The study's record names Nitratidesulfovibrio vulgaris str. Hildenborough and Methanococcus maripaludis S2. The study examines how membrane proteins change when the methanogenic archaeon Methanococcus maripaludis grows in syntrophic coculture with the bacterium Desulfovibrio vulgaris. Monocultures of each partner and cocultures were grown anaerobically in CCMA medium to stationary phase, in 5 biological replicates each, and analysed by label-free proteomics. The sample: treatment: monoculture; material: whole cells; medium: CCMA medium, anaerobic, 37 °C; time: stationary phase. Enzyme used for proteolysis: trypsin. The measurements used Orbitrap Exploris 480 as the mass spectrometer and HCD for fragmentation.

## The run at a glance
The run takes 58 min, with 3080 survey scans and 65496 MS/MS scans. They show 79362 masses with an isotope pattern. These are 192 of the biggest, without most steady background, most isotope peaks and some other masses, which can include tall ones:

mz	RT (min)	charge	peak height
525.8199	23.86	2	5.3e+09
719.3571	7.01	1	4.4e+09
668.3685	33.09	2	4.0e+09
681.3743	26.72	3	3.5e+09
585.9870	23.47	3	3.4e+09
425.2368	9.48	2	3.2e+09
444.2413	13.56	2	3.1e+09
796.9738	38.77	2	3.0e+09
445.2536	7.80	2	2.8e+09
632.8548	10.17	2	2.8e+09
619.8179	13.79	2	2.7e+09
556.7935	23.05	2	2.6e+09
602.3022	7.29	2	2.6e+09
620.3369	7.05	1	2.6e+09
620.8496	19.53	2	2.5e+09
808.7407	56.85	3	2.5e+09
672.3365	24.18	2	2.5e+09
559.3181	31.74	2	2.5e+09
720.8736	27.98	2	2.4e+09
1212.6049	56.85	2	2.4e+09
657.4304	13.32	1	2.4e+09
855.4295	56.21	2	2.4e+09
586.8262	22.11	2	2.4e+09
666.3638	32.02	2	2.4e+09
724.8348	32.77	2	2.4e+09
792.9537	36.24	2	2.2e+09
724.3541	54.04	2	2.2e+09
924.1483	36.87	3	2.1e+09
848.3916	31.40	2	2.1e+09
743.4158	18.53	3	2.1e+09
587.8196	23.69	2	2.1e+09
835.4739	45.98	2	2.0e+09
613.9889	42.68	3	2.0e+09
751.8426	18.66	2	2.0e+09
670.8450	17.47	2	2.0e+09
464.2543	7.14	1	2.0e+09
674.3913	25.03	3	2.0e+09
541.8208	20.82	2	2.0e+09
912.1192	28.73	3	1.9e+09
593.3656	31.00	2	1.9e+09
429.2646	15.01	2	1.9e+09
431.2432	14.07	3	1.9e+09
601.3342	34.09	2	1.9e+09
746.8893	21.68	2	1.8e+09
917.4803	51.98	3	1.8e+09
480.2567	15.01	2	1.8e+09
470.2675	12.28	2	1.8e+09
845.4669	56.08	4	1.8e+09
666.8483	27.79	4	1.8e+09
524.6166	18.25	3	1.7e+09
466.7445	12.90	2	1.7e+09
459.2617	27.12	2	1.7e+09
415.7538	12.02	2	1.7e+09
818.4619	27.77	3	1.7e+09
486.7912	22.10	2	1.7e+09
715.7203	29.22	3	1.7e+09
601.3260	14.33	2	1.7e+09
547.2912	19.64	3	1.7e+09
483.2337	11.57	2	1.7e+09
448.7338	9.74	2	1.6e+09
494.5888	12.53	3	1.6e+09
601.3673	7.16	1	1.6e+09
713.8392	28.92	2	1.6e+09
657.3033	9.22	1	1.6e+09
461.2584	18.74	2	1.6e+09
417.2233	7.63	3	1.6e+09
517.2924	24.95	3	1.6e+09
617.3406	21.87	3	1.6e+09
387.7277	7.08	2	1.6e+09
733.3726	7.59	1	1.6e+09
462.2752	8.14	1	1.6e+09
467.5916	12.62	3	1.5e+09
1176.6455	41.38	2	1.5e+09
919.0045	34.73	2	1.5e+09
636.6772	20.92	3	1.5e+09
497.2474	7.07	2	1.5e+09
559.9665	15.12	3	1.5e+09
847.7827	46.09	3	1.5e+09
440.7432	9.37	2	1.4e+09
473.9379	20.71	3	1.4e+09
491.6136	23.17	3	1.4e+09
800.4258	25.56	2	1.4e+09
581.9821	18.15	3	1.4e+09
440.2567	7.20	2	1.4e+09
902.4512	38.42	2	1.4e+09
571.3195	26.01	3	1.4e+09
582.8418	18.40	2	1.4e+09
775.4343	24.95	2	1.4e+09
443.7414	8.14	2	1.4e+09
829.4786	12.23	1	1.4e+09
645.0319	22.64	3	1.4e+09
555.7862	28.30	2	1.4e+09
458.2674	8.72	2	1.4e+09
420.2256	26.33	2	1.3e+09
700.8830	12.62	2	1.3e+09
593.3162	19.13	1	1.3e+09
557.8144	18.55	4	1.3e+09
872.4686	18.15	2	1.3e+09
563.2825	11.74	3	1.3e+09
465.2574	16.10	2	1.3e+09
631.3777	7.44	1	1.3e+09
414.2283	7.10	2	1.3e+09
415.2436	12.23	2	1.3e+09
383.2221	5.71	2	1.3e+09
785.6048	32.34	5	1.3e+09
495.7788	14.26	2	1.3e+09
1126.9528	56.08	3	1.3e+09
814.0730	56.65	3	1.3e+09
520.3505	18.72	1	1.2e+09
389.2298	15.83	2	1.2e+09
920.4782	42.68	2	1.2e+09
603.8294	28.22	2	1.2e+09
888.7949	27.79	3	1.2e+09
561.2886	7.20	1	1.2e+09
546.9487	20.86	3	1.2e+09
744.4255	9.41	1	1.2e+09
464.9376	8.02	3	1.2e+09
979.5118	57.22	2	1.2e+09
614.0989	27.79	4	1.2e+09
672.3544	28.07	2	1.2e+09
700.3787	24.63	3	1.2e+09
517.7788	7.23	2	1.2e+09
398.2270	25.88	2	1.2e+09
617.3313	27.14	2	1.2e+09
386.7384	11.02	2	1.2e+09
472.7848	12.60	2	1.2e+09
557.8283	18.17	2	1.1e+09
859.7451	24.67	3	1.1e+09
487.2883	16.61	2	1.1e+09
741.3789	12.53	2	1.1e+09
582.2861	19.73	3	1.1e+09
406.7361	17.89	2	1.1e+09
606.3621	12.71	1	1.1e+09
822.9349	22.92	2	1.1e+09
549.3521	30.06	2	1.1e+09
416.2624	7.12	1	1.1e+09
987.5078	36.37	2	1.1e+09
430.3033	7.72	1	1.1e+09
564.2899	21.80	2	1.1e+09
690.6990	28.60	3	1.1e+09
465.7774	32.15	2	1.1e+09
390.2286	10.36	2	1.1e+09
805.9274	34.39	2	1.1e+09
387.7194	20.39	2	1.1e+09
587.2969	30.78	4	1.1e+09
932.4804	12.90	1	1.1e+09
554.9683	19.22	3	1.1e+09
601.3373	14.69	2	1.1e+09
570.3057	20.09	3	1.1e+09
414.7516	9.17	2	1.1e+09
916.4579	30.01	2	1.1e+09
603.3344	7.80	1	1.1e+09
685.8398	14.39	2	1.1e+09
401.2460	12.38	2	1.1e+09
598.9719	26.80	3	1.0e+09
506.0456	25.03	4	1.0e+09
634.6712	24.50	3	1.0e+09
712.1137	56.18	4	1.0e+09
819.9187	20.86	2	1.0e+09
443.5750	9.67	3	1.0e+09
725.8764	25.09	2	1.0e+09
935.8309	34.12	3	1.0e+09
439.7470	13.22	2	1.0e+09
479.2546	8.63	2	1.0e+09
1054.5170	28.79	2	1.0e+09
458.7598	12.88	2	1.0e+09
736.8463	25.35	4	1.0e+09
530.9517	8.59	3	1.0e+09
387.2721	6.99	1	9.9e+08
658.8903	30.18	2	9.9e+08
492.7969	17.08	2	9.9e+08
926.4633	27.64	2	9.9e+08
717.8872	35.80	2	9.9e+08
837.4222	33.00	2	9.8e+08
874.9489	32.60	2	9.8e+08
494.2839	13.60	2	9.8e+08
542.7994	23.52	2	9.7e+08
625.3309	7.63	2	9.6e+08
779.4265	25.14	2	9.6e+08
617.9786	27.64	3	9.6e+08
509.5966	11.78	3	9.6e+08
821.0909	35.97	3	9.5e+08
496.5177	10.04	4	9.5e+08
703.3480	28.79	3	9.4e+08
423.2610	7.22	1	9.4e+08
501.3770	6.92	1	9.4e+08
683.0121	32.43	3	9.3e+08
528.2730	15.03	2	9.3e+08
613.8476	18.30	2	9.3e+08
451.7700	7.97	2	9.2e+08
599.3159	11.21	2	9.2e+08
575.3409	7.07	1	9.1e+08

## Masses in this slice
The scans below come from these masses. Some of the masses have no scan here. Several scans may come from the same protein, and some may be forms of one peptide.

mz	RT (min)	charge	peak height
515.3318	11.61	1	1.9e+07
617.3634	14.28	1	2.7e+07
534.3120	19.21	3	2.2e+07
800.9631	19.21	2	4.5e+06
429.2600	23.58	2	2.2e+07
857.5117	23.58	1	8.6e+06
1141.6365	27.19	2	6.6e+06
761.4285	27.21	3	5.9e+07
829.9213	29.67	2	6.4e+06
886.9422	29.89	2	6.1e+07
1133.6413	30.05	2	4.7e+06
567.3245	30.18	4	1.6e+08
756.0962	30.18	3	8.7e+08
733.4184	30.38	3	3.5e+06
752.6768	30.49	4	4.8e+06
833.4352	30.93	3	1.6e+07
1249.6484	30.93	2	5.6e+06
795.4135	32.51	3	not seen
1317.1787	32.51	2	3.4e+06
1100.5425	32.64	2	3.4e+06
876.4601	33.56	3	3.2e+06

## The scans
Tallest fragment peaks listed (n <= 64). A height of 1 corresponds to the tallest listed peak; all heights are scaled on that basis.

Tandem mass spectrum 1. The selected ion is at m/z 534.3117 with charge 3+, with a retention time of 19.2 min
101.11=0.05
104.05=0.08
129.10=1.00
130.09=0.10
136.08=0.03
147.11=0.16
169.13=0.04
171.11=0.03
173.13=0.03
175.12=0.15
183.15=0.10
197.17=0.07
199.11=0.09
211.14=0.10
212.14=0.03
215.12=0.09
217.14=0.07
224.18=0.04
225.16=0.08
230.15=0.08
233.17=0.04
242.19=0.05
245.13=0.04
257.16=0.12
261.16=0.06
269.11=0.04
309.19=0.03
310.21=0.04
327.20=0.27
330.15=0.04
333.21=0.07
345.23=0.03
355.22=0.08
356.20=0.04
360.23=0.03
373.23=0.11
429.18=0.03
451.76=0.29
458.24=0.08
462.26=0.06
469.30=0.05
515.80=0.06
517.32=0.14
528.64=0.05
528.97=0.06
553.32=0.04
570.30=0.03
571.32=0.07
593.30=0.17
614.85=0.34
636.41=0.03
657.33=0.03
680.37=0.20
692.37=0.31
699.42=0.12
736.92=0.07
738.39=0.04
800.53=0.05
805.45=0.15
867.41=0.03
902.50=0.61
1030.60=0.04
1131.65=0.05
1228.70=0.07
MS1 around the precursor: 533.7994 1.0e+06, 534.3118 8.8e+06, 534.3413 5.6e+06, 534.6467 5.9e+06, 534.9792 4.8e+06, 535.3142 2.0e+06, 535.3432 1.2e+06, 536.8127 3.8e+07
Fragment ions: 129.10 y1-H2O, 902.50 y8, 614.85 y11^2, 692.37 y6, 451.76 y8^2, 327.20 int PTK, 680.37 y12^2, 593.30 y5, 147.11 y1, 805.45 y7, 699.42 b6, 373.23 b3, 183.15 int PL-CO, 211.14 int PL, 130.09 y1-NH3, 199.11 int PT, 230.15 int TK, 104.05 immonium M, 458.24 int MPTK, 225.16 b2-NH3, 355.22 b3-H2O, 1228.70 y11, 571.32 b5, 217.14 int LM-CO, 333.21 y3, 736.92 y13^2, 528.97 precursor-NH3^3 iso1, 515.80 y9^2, 462.26 y4, 242.19 b2, 1131.65 y10, 101.11 a1, 528.64 precursor-NH3^3, 1030.60 y9, 330.15 int MPT, 356.20 b3-NH3, 553.32 b5-H2O, 245.13 int LM, 224.18 b2-H2O, 310.21 int PLV, 657.33 int PLVMES, 171.11 int PT-CO, 309.19 int PTK-H2O, 345.23 a3, 212.14 int TK-H2O, 570.30 int PLVME, 636.41 int PTKPLV
Rank 1: KLMPTKPLVMESVK
How sure: secure
Protein: Elongation factor 1-alpha (tuf, Q6LXI1)

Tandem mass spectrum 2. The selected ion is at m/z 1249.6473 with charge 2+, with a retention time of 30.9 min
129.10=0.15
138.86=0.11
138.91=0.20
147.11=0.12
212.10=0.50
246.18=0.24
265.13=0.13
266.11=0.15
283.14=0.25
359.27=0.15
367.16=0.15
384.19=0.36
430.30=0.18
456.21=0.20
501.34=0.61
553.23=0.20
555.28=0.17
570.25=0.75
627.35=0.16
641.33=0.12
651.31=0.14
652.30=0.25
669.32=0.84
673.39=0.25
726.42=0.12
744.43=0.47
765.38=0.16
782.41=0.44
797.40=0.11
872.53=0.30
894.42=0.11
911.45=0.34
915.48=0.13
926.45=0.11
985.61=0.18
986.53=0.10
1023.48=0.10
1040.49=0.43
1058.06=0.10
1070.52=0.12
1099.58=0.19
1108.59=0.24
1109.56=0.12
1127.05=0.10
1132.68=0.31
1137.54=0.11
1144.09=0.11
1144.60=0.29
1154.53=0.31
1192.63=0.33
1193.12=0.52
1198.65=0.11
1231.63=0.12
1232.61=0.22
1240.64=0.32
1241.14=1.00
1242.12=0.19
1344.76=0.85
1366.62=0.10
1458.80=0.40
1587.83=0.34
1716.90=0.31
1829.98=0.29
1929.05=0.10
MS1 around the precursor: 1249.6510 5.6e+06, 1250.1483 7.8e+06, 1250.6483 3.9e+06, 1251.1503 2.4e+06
Fragment ions: 1241.14 precursor-NH3^2, 1344.76 y13, 669.32 b7, 570.25 b6, 501.34 y5, 1193.12 y23^2 iso1, 212.10 b2, 744.43 y8, 782.41 b8, 1040.49 b10, 1458.80 y14, 384.19 b4, 1587.83 y15, 911.45 b9, 1192.63 y23^2, 1240.64 precursor-H2O^2, 1154.53 b11, 1716.90 y16, 1132.68 y11, 872.53 y9, 1829.98 y17, 1144.60 y22^2 iso1, 652.30 b7-NH3, 283.14 b3, 673.39 y7, 246.18 y2, 1108.59 y21^2, 553.23 b6-NH3, 456.21 int PATGE, 1099.58 y21-H2O^2, 430.30 y4, 985.61 y10, 555.28 int PATGEV, 765.38 b8-NH3, 359.27 y3, 367.16 b4-NH3, 129.10 y1-H2O, 266.11 b3-NH3, 651.31 b7-H2O, 915.48 y17^2, 265.13 b3-H2O, 147.11 y1, 726.42 y8-H2O, 1070.52 b21^2, 641.33 a7, 894.42 b9-NH3, 1144.09 y22^2, 1023.48 b10-NH3, 1058.06 y20^2, 1366.62 b13, 1127.05 b22^2, 1929.05 y18
Rank 1: NPATGEVLEENPDFLKAGDAAIVK
How sure: secure
Protein: Elongation factor 1-alpha (tuf, Q6LXI1)

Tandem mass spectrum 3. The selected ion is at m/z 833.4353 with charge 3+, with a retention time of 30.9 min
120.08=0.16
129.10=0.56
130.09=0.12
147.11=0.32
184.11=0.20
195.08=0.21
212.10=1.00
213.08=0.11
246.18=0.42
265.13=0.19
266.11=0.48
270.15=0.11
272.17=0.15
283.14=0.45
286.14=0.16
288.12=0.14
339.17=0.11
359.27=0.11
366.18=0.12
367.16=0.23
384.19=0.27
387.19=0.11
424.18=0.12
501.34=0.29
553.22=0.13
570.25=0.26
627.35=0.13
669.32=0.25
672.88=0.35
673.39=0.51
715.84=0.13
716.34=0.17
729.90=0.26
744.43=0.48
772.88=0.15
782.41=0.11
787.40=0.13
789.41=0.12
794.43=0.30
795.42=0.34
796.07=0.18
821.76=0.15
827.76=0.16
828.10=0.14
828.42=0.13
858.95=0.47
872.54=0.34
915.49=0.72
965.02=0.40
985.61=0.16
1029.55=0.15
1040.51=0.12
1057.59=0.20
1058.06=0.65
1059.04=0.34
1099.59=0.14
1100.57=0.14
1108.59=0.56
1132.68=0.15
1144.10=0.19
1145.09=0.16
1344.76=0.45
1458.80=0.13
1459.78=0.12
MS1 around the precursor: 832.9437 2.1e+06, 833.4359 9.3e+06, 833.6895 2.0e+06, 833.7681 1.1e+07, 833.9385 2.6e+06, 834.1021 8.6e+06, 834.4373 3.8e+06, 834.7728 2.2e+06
The same neutral mass as scan 2, in a different charge state and at about the same time. The peaks in common include that scan's y10, y11, y13, y14, y17^2, y20^2, y21^2 and y22^2.
Fragment ions: 212.10 b2, 915.49 y17^2, 1058.06 y20^2, 1108.59 y21^2, 129.10 y1-H2O, 673.39 y7, 266.11 b3-NH3, 744.43 y8, 858.95 y16^2, 1344.76 y13, 283.14 b3, 246.18 y2, 965.02 y18^2, 672.88 y13^2, 795.42 y23^3, 147.11 y1, 794.43 y15^2, 501.34 y5, 384.19 b4, 570.25 b6, 729.90 y14^2, 669.32 b7, 367.16 b4-NH3, 195.08 b2-NH3, 184.11 a2, 265.13 b3-H2O, 1144.10 y22^2, 827.76 precursor-NH3^3, 120.08 immonium F, 985.61 y10, 286.14 int GEV, 1029.55 y19^2, 1132.68 y11, 288.12 int TGE, 553.22 b6-NH3, 1458.80 y14, 130.09 y1-NH3, 366.18 b4-H2O, 424.18 b5-NH3, 387.19 int TGEV, 270.15 int PAT, 782.41 b8, 359.27 y3
Rank 1: NPATGEVLEENPDFLKAGDAAIVK
How sure: secure
Protein: Elongation factor 1-alpha (tuf, Q6LXI1)

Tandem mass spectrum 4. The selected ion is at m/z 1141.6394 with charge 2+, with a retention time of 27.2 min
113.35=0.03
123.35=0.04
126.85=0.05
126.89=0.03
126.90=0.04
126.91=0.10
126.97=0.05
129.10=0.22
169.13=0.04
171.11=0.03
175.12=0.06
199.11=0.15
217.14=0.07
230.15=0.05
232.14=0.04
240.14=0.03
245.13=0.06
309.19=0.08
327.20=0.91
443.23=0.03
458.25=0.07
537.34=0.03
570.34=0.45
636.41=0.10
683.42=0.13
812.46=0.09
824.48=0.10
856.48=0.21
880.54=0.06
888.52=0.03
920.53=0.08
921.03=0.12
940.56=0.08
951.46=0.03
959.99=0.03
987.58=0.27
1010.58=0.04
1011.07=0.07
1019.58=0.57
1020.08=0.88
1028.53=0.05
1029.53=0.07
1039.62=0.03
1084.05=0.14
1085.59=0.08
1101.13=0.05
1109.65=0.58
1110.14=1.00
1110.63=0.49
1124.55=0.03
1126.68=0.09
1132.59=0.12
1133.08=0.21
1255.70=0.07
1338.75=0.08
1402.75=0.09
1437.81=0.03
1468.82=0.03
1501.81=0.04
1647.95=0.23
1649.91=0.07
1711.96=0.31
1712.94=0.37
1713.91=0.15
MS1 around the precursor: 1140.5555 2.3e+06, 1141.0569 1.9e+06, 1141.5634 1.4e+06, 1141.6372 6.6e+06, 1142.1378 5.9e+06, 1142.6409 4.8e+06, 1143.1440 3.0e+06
Fragment ions: 327.20 int PTK, 1020.08 y18^2 iso1, 1109.65 y10-NH3, 1019.58 y18^2, 570.34 y5, 1712.94 b15, 1711.96 y15, 987.58 y18-CH4SO^2, 1647.95 y15-CH4SO, 856.48 y15^2, 683.42 y6, 921.03 y16^2 iso1, 636.41 int PTKPLV, 824.48 y15-CH4SO^2, 1126.68 y10, 812.46 y7, 1402.75 y12, 920.53 y16^2, 309.19 int PTK-H2O, 1338.75 y12-CH4SO, 940.56 y8, 217.14 a2, 1011.07 y18-NH3^2, 1255.70 y11, 458.25 int MPTK, 245.13 b2, 880.54 b8, 175.12 y1, 232.14 y2, 1501.81 y13, 1010.58 y18-H2O^2, 537.34 int PTKPL, 1437.81 y13-CH4SO, 1039.62 y9, 888.52 y16-CH4SO^2, 443.23 b4
Rank 1: LMPTKPLVM[+15.9949]ESVKEIPQLGR
How sure: secure
Protein: Elongation factor 1-alpha (tuf, Q6LXI1)

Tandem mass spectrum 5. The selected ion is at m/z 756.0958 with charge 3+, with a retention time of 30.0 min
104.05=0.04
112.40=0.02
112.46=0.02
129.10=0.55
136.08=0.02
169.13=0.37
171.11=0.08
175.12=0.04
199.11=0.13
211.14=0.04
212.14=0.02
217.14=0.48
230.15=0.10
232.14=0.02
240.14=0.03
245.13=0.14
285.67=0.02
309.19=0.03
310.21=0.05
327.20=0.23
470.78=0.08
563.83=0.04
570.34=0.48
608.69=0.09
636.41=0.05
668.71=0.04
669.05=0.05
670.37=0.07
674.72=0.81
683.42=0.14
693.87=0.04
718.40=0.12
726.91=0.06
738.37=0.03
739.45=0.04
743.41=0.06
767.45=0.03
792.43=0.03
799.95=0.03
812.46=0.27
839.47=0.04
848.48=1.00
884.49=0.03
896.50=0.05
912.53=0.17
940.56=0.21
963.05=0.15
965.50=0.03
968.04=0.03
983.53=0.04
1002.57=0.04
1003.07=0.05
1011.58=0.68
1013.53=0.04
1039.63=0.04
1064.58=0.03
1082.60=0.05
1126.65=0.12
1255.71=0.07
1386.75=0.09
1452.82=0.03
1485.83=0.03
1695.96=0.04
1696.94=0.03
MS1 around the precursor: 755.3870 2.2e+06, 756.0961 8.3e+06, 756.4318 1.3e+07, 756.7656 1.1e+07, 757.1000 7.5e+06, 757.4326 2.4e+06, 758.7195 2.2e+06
Compared with scan 4, the neutral mass is about 16.00 Da lighter. The peaks in common include that scan's y1, y2, y5, y6, y7, y8, y9 and y11. Moved by the same mass, divided by the ion's charge: scan 4's b15 to 1696.94, y12 to 1386.75, y15 to 1695.96, y15^2 to 848.48, y16^2 to 912.53.
Fragment ions: 848.48 y15^2, 674.72 y18^3, 1011.58 b9, 217.14 a2, 570.34 y5, 812.46 y7, 327.20 int PTK, 940.56 y8, 912.53 y16^2, 963.05 y17^2, 683.42 y6, 245.13 b2, 199.11 int PT, 718.40 y19^3, 230.15 int TK, 1386.75 y12, 470.78 y8^2, 171.11 int LG, 1255.71 y11, 743.41 y13^2, 636.41 int PTKPLV, 1003.07 y18-NH3^2, 310.21 int PLV, 693.87 y12^2, 1039.63 y9, 1695.96 y15, 563.83 y10^2, 175.12 y1, 211.14 int PL, 104.05 immonium M, 839.47 y15-H2O^2, 1002.57 y18-H2O^2, 1696.94 b15, 799.95 y14^2, 309.19 int PTK-H2O, 792.43 b14^2, 232.14 y2, 285.67 y5^2, 212.14 int TK-H2O
Rank 1: LMPTKPLVMESVKEIPQLGR
How sure: secure
Protein: Elongation factor 1-alpha (tuf, Q6LXI1)

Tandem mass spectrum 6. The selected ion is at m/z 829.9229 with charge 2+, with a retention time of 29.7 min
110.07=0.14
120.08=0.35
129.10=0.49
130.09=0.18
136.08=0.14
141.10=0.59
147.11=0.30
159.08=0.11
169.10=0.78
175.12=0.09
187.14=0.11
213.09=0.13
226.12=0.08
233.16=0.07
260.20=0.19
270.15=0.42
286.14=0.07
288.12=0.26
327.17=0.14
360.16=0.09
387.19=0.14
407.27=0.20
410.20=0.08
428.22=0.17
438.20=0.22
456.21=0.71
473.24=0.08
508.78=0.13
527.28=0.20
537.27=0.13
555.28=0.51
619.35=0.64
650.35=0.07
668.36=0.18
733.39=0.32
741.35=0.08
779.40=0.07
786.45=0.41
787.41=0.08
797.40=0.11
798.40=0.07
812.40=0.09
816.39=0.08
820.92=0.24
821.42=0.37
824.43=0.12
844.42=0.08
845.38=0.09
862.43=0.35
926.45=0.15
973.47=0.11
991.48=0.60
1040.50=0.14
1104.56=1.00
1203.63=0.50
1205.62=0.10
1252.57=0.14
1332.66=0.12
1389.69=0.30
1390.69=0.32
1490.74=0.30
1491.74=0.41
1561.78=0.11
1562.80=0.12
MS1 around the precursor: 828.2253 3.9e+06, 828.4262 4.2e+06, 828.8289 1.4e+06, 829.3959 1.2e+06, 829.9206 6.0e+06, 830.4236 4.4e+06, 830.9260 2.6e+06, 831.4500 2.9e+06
Fragment ions: 1104.56 y9, 169.10 b2, 456.21 b5, 619.35 y5, 991.48 y8, 141.10 a2, 555.28 b6, 1203.63 y10, 129.10 y1-H2O, 270.15 b3, 1491.74 y13 iso1, 821.42 precursor-H2O^2 iso1, 862.43 y7, 120.08 immonium F, 1390.69 y12 iso1, 733.39 y6, 147.11 y1, 1490.74 y13, 1389.69 y12, 288.12 int TGE, 820.92 precursor-H2O^2, 438.20 b5-H2O, 407.27 y3, 527.28 a6, 260.20 y2, 130.09 y1-NH3, 668.36 b7, 428.22 a5, 926.45 b9, 327.17 b4, 1252.57 b12, 1040.50 b10, 387.19 int TGEV, 537.27 b6-H2O, 213.09 int PD, 1332.66 y11, 973.47 y8-H2O, 797.40 b8, 159.08 int TG, 1561.78 y14, 360.16 int PDF, 844.42 y7-H2O, 286.14 int GEV, 779.40 b8-H2O, 650.35 b7-H2O
Rank 1: PATGEVLEENPDFLK
How sure: secure
Protein: Elongation factor 1-alpha (tuf, Q6LXI1)

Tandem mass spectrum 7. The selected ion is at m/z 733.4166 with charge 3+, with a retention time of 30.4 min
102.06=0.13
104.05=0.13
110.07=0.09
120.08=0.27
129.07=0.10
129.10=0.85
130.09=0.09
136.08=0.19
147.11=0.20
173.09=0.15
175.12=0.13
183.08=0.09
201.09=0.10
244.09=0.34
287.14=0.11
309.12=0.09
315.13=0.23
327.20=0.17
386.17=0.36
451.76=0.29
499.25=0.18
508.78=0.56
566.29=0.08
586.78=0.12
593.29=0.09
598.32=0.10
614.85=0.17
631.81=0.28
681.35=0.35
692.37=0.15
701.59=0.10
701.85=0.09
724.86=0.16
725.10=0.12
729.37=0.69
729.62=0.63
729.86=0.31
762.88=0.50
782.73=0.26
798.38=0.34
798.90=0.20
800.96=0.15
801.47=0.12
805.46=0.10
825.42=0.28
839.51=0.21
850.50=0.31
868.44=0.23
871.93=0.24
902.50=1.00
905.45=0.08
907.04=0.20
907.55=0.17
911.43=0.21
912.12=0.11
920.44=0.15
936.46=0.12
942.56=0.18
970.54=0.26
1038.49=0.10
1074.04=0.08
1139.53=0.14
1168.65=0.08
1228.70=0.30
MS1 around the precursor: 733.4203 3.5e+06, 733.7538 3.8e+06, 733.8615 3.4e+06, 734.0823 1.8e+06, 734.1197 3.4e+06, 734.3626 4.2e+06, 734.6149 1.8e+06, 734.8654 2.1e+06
Relative to scan 1, the neutral mass is about 597.31 Da heavier. Shared peaks include scan 1's y1, y5, y6, y7, y8, y8^2, y11 and y11^2. Shifted by that mass: that scan's b2 to 839.51 (b9 here), b3 to 970.54 (b10 here), b5 to 1168.65 (b12 here).
Fragment ions: 902.50 y8, 129.10 y1-H2O, 386.17 b5, 244.09 b3, 850.50 y15^2, 1228.70 y11, 451.76 y8^2, 970.54 b10, 315.13 b4, 839.51 b9, 147.11 y1, 907.04 y16^2, 499.25 b6, 942.56 y17^2, 327.20 int PTK, 614.85 y11^2, 692.37 y6, 800.96 y14^2, 102.06 immonium E, 104.05 immonium M, 287.14 a4, 129.07 b2, 598.32 b7, 805.46 y7, 130.09 y1-NH3, 593.29 y5, 1168.65 b12
Rank 1: AGDAAIVKLMPTKPLVMESVK
How sure: secure
Protein: Elongation factor 1-alpha (tuf, Q6LXI1)

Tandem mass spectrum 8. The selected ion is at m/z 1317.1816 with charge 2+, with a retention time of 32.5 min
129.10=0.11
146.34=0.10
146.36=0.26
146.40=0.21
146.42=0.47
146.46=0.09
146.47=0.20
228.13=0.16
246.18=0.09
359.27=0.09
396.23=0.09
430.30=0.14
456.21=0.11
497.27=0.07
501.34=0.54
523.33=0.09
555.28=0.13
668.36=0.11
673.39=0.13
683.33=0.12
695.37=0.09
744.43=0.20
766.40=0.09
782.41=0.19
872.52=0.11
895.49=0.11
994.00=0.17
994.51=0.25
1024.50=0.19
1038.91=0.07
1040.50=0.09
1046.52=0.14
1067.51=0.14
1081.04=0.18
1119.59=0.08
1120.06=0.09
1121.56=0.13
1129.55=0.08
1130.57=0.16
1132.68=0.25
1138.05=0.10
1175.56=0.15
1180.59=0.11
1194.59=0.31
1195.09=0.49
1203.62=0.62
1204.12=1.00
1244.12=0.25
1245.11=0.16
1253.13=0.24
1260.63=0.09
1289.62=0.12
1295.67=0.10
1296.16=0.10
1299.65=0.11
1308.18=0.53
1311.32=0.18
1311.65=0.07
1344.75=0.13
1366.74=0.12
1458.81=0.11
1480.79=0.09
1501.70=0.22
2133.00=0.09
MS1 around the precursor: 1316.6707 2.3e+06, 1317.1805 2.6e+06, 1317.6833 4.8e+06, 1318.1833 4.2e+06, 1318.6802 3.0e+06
Relative to scan 3, this peptide measures about 135.06 Da heavier. Shared peaks include that scan's y2, y3, y5, y7, y8, y11, y13 and y14.
Fragment ions: 1204.12 y23^2 iso1, 1203.62 y23^2, 501.34 y5, 1308.18 precursor-H2O^2, 1195.09 y23-NH3^2, 1194.59 b23^2, 1244.12 b24^2, 1132.68 y11, 1501.70 b14, 744.43 y8, 782.41 b8, 228.13 b2, 1175.56 b11, 1046.52 b10, 430.30 y4, 1344.75 y13, 555.28 int PATGEV, 673.39 y7, 683.33 b7, 1289.62 b12, 456.21 int PATGE, 129.10 y1-H2O, 872.52 y9, 895.49 b9, 1458.81 y14, 1138.05 b22^2, 359.27 y3, 246.18 y2, 2133.00 b20, 396.23 b4, 1260.63 y24^2, 1129.55 b22-NH3^2, 1119.59 y21^2, 497.27 b5
Rank 1: LNPATGEVLEENPDFLKAGDAAIVK, carrying a sodium ion in place of a proton (+21.982 Da) at an undetermined site
How sure: probable
Protein: Elongation factor 1-alpha (tuf, Q6LXI1)

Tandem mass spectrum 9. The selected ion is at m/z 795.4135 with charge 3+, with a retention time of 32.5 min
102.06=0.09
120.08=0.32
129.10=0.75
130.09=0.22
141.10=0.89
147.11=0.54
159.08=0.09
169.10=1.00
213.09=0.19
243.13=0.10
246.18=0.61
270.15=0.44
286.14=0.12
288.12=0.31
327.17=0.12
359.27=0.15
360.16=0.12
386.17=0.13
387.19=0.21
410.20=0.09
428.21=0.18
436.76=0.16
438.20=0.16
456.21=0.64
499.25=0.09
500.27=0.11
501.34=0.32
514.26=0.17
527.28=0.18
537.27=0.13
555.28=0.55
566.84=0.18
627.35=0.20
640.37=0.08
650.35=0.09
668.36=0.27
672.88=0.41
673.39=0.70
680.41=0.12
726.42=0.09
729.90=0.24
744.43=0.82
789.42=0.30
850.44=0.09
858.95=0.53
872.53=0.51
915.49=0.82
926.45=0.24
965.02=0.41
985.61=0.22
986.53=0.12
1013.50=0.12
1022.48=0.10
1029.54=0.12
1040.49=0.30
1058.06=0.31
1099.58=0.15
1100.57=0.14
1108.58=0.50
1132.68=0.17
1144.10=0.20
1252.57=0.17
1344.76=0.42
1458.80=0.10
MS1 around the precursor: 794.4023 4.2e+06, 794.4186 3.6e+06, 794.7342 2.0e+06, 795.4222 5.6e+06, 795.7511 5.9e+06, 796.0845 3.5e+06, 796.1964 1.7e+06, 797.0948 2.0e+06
Against scan 2, this peptide measures about 114.06 Da lighter. The peaks in common include that scan's y10, y11, y13, y14, y17^2, y20^2, y21^2 and y22^2. Moved by the same mass, divided by the ion's charge: that scan's b10 to 926.45 (b9 here), b11 to 1040.49 (b10 here), b13 to 1252.57 (b12 here), b21^2 to 1013.50 (b20^2 here).
Fragment ions: 169.10 b2, 141.10 a2, 915.49 y17^2, 744.43 y8, 129.10 y1-H2O, 673.39 y7, 456.21 b5, 246.18 y2, 555.28 b6, 147.11 y1, 858.95 y16^2, 872.53 y9, 1108.58 y21^2, 270.15 b3, 1344.76 y13, 965.02 y18^2, 672.88 y13^2, 501.34 y5, 120.08 immonium F, 1058.06 y20^2, 288.12 int TGE, 789.42 precursor-H2O^3, 1040.49 b10, 668.36 b7, 926.45 b9, 729.90 y14^2, 985.61 y10, 130.09 y1-NH3, 387.19 int TGEV, 1144.10 y22^2, 213.09 int PD, 527.28 a6, 566.84 y11^2, 428.21 a5, 1252.57 b12, 1132.68 y11, 438.20 b5-H2O, 436.76 y9^2, 1099.58 y21-H2O^2, 359.27 y3, 537.27 b6-H2O, 327.17 b4, 360.16 int PDF, 1029.54 y19^2, 286.14 int GEV, 1013.50 b20^2, 1458.80 y14, 243.13 int LE, 1022.48 b10-H2O, 159.08 int TG, 850.44 y16-NH3^2, 650.35 b7-H2O, 726.42 y8-H2O, 102.06 immonium E, 640.37 a7
Rank 1: PATGEVLEENPDFLKAGDAAIVK
How sure: probable
Protein: Elongation factor 1-alpha (tuf, Q6LXI1)

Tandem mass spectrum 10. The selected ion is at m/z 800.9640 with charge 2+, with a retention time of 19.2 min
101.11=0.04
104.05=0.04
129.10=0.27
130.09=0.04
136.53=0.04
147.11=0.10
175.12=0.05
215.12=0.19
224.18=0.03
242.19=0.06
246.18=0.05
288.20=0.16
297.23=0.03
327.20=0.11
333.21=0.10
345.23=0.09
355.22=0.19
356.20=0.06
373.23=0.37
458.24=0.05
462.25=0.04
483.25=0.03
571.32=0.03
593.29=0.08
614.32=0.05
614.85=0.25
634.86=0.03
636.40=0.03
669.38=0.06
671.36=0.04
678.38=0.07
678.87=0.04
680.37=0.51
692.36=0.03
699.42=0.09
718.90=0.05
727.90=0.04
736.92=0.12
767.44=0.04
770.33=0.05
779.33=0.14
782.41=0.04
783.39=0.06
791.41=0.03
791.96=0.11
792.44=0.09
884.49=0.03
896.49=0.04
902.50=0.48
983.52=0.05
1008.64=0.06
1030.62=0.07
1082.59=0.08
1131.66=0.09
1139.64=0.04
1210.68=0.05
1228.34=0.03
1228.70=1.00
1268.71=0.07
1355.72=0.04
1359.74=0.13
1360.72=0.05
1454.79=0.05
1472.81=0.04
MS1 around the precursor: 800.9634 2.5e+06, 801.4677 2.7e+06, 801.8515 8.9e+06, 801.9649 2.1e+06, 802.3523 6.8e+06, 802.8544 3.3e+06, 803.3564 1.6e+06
Same neutral mass as scan 1, in a different charge state and at about the same time. Shared peaks include scan 1's y5, y6, y8, y10, y11, y11^2, y12^2 and y13^2.
Fragment ions: 1228.70 y11, 680.37 y12^2, 902.50 y8, 373.23 b3, 129.10 y1-H2O, 614.85 y11^2, 355.22 b3-H2O, 1359.74 y12, 736.92 y13^2, 327.20 int PTK, 791.96 precursor-H2O^2, 147.11 y1, 333.21 y3, 699.42 b6, 792.44 precursor-NH3^2, 345.23 a3, 1131.66 y10, 593.29 y5, 678.38 b12^2, 1268.71 b11, 669.38 b12-H2O^2, 356.20 b3-NH3, 242.19 b2, 1008.64 b9, 1210.68 y11-H2O, 246.18 y2, 718.90 b13-H2O^2, 1454.79 b13, 101.11 a1, 727.90 b13^2, 104.05 immonium M, 1472.81 y13, 130.09 y1-NH3, 462.25 y4, 671.36 y12-H2O^2, 1355.72 b12, 634.86 b11^2, 884.49 y8-H2O, 224.18 b2-H2O, 571.32 b5, 692.36 y6
Rank 1: KLMPTKPLVMESVK
How sure: secure
Protein: Elongation factor 1-alpha (tuf, Q6LXI1)

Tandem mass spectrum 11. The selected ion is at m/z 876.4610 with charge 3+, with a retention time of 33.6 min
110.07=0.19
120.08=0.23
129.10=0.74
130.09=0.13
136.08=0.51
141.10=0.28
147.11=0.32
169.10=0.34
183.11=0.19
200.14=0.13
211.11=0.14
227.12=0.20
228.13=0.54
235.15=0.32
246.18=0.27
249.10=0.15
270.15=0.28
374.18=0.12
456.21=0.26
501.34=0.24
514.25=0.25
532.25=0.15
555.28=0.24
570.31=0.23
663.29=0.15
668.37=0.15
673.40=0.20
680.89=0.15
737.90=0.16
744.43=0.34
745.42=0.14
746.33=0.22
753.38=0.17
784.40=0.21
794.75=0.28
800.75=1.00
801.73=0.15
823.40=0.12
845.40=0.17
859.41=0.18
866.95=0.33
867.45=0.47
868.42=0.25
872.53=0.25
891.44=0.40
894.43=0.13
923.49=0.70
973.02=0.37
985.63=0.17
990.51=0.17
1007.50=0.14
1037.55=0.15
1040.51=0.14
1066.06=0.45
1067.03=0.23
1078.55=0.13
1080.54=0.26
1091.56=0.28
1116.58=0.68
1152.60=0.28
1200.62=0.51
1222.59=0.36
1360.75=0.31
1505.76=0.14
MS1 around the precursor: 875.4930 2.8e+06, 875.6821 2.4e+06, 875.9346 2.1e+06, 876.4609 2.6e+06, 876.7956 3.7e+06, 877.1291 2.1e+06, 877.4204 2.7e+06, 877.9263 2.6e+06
Relative to scan 8, the neutral mass is about 5.99 Da lighter. Recurring here: scan 8's b2, y2, y5, y7, y8 and y9. Moved by the same mass, divided by the ion's charge: scan 8's y21^2 to 1116.58, y23^2 to 1200.62.
Fragment ions: 800.75 y23^3, 129.10 y1-H2O, 923.49 y17^2, 1116.58 y21^2, 228.13 b2, 1200.62 y23^2, 867.45 y16^2 iso1, 1066.06 y20^2, 973.02 y18^2, 744.43 y8, 866.95 y16^2, 147.11 y1, 1360.75 y13, 270.15 int PAT, 246.18 y2, 456.21 int PATGE, 872.53 y9, 555.28 int PATGEV, 501.34 y5, 120.08 immonium F, 673.40 y7, 985.63 y10, 737.90 y14^2, 680.89 y13^2, 1037.55 y19^2, 1007.50 b10-NH3, 211.11 b2-NH3, 130.09 y1-NH3, 200.14 a2
Rank 1: LNPATGEVLEENP[+15.9949]DFLKAGDAAIVK
How sure: favoured
Protein: Elongation factor 1-alpha (tuf, Q6LXI1), if the peptide is right

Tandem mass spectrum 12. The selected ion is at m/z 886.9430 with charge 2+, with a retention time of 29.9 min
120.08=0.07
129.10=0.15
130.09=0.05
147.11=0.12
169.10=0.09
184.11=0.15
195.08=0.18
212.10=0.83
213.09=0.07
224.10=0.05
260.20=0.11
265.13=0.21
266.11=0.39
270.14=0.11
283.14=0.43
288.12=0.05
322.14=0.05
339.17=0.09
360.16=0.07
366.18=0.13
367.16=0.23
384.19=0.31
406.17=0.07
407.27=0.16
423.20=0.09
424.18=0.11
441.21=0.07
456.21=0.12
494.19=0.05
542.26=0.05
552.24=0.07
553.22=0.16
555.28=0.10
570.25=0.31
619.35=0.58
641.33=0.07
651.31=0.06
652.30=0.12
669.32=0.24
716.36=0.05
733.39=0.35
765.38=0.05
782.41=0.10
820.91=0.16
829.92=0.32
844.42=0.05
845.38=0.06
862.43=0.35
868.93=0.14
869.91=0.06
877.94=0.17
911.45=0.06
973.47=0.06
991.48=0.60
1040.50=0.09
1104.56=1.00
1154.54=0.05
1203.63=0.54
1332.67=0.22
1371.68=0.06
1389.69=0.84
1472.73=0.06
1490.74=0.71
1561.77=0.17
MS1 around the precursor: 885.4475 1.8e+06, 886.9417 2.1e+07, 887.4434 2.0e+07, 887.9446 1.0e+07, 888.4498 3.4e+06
Against scan 6, the neutral mass is about 114.04 Da heavier. Recurring here: scan 6's y7, y8, y9, y10, y11, y12, y13 and y14. Moved by the same mass: that scan's b2 to 283.14 (b3 here), b3 to 384.19 (b4 here), b4 to 441.21 (b5 here), b5 to 570.25 (b6 here), b6 to 669.32 (b7 here).
Fragment ions: 1104.56 y9, 1389.69 y12, 212.10 b2, 1490.74 y13, 991.48 y8, 619.35 y5, 1203.63 y10, 283.14 b3, 266.11 b3-NH3, 862.43 y7, 733.39 y6, 829.92 y15^2, 570.25 b6, 384.19 b4, 669.32 b7, 367.16 b4-NH3, 1332.67 y11, 265.13 b3-H2O, 195.08 b2-NH3, 877.94 precursor-H2O^2, 1561.77 y14, 820.91 y15-H2O^2, 553.22 b6-NH3, 407.27 y3, 129.10 y1-H2O, 184.11 a2, 366.18 b4-H2O, 652.30 b7-NH3, 147.11 y1, 456.21 int PATGE, 260.20 y2, 424.18 b5-NH3, 270.14 int PAT, 555.28 int PATGEV, 782.41 b8, 169.10 int PA, 1040.50 b10, 423.20 b5-H2O, 120.08 immonium F, 213.09 int PD, 360.16 int PDF, 441.21 b5, 641.33 a7, 552.24 b6-H2O, 973.47 y8-H2O, 911.45 b9, 1371.68 y12-H2O, 651.31 b7-H2O, 1472.73 y13-H2O, 542.26 a6, 288.12 int TGE, 130.09 y1-NH3, 1154.54 b11, 716.36 y6-NH3, 765.38 b8-NH3, 844.42 y7-H2O
Rank 1: NPATGEVLEENPDFLK
How sure: secure
Protein: Elongation factor 1-alpha (tuf, Q6LXI1)

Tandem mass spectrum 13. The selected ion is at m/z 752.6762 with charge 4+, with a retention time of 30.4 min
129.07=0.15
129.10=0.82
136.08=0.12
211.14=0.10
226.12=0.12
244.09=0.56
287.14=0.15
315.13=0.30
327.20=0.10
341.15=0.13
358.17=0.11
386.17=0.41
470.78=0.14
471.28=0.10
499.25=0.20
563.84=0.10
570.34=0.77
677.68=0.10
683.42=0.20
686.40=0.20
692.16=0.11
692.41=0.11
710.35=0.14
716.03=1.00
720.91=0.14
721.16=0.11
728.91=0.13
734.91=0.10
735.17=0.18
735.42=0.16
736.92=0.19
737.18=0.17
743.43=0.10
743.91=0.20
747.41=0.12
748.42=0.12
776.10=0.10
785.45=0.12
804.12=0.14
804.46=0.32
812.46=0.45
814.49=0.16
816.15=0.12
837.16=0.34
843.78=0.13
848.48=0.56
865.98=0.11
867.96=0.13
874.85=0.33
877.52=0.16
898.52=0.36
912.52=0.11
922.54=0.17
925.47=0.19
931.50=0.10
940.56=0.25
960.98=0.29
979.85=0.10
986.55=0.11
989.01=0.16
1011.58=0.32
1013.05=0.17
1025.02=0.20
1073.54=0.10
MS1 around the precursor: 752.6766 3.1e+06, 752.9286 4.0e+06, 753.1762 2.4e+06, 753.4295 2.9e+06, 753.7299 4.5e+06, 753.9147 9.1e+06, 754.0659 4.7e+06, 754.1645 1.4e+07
Relative to scan 4, the neutral mass is about 725.41 Da heavier. Recurring here: that scan's y5, y6, y7 and y8.
Fragment ions: 570.34 y5, 848.48 y15^2, 244.09 b3, 812.46 y7, 386.17 b5, 898.52 y24^3, 837.16 y22^3, 874.85 y23^3, 1011.58 y18^2, 804.46 y21^3 iso1, 315.13 b4, 940.56 y8, 499.25 b6, 683.42 y6, 735.17 y27^4 iso1, 922.54 y8-H2O, 735.42 y27^4 iso2, 287.14 a4, 129.07 b2, 470.78 y8^2, 804.12 y21^3, 226.12 int PQ, 748.42 precursor-NH3^4, 986.55 b10, 358.17 a5, 912.52 y16^2, 211.14 int PL, 563.84 y10^2, 327.20 int PTK, 734.91 y27^4
Rank 1: AGDAAIVKLM[+15.9949]PTKPLVMESVKEIPQLGR
How sure: secure
Protein: Elongation factor 1-alpha (tuf, Q6LXI1)

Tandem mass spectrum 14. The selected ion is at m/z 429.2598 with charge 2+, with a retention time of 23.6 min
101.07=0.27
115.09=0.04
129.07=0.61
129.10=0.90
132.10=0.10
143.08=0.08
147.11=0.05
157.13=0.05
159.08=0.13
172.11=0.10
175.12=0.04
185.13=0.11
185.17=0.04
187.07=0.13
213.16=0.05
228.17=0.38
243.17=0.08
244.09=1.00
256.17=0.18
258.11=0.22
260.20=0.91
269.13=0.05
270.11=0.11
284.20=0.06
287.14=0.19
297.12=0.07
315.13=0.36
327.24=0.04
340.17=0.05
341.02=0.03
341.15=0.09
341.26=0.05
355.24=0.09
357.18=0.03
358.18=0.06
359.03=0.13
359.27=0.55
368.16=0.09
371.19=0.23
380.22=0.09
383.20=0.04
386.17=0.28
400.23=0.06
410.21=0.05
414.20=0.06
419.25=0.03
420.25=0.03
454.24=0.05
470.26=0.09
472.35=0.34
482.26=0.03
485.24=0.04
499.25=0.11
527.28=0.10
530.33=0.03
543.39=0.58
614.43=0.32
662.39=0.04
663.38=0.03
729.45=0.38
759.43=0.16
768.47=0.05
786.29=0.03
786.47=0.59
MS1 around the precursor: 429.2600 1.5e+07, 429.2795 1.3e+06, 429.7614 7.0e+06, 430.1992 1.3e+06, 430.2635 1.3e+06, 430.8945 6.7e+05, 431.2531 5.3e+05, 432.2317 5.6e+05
Against scan 7, this peptide measures about 1340.72 Da lighter. The peaks in common include scan 7's b2, b3, b4, b5 and b6.
Fragment ions: 244.09 b3, 260.20 y2, 129.07 b2, 786.47 y8, 543.39 y5, 359.27 y3, 228.17 int VK, 729.45 y7, 315.13 b4, 472.35 y4, 614.43 y6, 386.17 b5, 101.07 a2, 371.19 int DAAI, 258.11 int DAA, 287.14 a4, 256.17 int AAI, 187.07 int DA, 159.08 int DA-CO, 499.25 b6, 185.13 int AI, 132.10 y1, 355.24 int AAIV, 368.16 b5-H2O, 243.17 y2-NH3, 143.08 int AA, 297.12 b4-H2O, 284.20 int AIV, 358.18 a5, 341.26 y3-H2O, 157.13 int AI-CO, 213.16 int IV, 115.09 int AA-CO, 185.17 int IV-CO, 420.25 precursor-H2O^2
Rank 1: AGDAAIVKL
How sure: secure
Protein: Elongation factor 1-alpha (tuf, Q6LXI1)

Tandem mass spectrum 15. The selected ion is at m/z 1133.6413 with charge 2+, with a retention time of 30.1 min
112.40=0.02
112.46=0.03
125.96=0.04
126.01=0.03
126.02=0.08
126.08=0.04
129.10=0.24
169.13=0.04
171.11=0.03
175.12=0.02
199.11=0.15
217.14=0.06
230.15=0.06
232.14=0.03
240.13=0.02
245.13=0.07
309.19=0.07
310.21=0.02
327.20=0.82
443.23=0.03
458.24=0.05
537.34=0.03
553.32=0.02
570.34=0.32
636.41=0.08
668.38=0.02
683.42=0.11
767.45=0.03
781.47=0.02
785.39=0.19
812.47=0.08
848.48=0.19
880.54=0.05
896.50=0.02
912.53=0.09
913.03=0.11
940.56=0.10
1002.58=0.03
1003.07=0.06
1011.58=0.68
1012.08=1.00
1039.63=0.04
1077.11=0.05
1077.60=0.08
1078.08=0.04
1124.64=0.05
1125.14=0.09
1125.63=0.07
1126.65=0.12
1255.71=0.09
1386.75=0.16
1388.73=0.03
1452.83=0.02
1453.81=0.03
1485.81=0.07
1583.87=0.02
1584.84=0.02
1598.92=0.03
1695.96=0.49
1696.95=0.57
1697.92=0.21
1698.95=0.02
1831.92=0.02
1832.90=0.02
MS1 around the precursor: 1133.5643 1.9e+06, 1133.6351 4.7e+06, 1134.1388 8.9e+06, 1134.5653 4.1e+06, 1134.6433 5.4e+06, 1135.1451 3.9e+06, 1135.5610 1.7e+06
Same neutral mass as scan 5, at another charge and at about the same time. Recurring here: scan 5's y7, y8, y9, y11, y12, y15, y15^2 and y16^2.
Fragment ions: 327.20 int PTK, 1011.58 b9, 1696.95 b15, 1695.96 y15, 570.34 y5, 848.48 y15^2, 1386.75 y12, 199.11 int PT, 1126.65 y10, 913.03 y16^2 iso1, 683.42 y6, 940.56 y8, 1125.14 precursor-NH3^2, 1255.71 y11, 912.53 y16^2, 636.41 int PTKPLV, 812.47 y7, 309.19 int PTK-H2O, 245.13 b2, 1485.81 y13, 217.14 a2, 1003.07 y18-NH3^2, 230.15 int TK, 880.54 b8, 1124.64 precursor-H2O^2, 1077.11 y19^2, 458.24 int MPTK, 1039.63 y9, 171.11 int LG, 443.23 b4, 537.34 int PTKPL, 232.14 y2, 1002.58 y18-H2O^2, 1598.92 y14, 310.21 int PLV, 553.32 b5-H2O, 175.12 y1, 668.38 b6, 781.47 b7, 1583.87 b14
Rank 1: LMPTKPLVMESVKEIPQLGR
How sure: secure
Protein: Elongation factor 1-alpha (tuf, Q6LXI1)

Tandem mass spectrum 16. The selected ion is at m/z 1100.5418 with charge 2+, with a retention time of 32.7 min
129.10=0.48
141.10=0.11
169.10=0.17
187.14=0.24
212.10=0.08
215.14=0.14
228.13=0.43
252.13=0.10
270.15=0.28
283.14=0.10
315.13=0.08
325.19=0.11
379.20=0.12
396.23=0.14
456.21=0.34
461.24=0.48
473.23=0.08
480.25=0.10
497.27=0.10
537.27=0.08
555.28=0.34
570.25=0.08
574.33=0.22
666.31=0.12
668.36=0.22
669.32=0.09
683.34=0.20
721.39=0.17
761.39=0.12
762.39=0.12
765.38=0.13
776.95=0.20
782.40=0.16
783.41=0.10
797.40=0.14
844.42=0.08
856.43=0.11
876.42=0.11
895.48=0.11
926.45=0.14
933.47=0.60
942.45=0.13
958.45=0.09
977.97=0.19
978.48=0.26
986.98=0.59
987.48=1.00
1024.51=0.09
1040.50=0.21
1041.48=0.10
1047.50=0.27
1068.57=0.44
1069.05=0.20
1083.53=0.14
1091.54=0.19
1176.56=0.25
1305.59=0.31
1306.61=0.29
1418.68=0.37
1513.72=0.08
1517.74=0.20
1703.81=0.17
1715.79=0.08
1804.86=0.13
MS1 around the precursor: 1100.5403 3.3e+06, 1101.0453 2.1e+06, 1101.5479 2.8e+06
Against scan 8, the neutral mass is about 433.28 Da lighter. Shared peaks include scan 8's b2, b4, b5, b7, b8 and b9. Moved by the same mass, divided by the ion's charge: scan 8's y23^2 to 986.98 (y19^2 here).
Fragment ions: 987.48 y19^2 iso1, 933.47 y9, 986.98 y19^2, 461.24 y5, 228.13 b2, 1418.68 y13, 555.28 int PATGEV, 456.21 int PATGE, 1305.59 y12, 270.15 int PAT, 1047.50 y10, 978.48 y19-NH3^2, 1176.56 y11, 574.33 y6, 1517.74 y14, 683.34 b7, 977.97 y19-H2O^2, 1091.54 precursor-H2O^2, 169.10 int PA, 1703.81 y16, 721.39 y7, 782.40 b8, 396.23 b4, 1804.86 y17, 765.38 b8-NH3, 379.20 b4-NH3, 666.31 b7-NH3, 141.10 int PA-CO, 895.48 b9, 325.19 b3, 252.13 int PAT-H2O, 497.27 b5, 480.25 b5-NH3, 283.14 int NPA, 315.13 y4-H2O, 212.10 int NP, 537.27 b6-NH3
Rank 1: LNPATGEVLEENPDFLKAGDA
How sure: secure
Protein: Elongation factor 1-alpha (tuf, Q6LXI1)

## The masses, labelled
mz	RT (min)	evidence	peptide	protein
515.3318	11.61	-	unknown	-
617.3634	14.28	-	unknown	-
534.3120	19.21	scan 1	KLMPTKPLVMESVK	tuf
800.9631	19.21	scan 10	KLMPTKPLVMESVK	tuf
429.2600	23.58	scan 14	AGDAAIVKL	tuf
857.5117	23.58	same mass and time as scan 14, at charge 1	AGDAAIVKL	tuf
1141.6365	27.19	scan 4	LMPTKPLVM[+15.9949]ESVKEIPQLGR	tuf
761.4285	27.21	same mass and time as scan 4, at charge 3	LMPTKPLVM[+15.9949]ESVKEIPQLGR	tuf
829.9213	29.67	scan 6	PATGEVLEENPDFLK	tuf
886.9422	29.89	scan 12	NPATGEVLEENPDFLK	tuf
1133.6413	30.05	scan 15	LMPTKPLVMESVKEIPQLGR	tuf
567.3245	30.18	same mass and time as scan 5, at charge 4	LMPTKPLVMESVKEIPQLGR	tuf
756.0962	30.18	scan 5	LMPTKPLVMESVKEIPQLGR	tuf
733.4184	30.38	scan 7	AGDAAIVKLMPTKPLVMESVK	tuf
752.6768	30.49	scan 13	AGDAAIVKLM[+15.9949]PTKPLVMESVKEIPQLGR	tuf
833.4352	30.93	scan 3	NPATGEVLEENPDFLKAGDAAIVK	tuf
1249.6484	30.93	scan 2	NPATGEVLEENPDFLKAGDAAIVK	tuf
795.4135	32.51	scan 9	PATGEVLEENPDFLKAGDAAIVK	tuf
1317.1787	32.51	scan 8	LNPATGEVLEENPDFLKAGDAAIVK with a sodium ion in place of a proton (+21.982 Da); the site is not settled	tuf
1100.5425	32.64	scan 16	LNPATGEVLEENPDFLKAGDA	tuf
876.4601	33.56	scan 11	LNPATGEVLEENP[+15.9949]DFLKAGDAAIVK (uncertain)	tuf, if the peptide is right

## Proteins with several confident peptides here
- Scans 1, 2, 3, 4, 5, 6, 7, 8, 9, 10, 12, 13, 14, 15 and 16: 11 peptides of Elongation factor 1-alpha (tuf, Q6LXI1). These scans cover residues 361-405 of its 428 residues. Scan 11 may belong here too.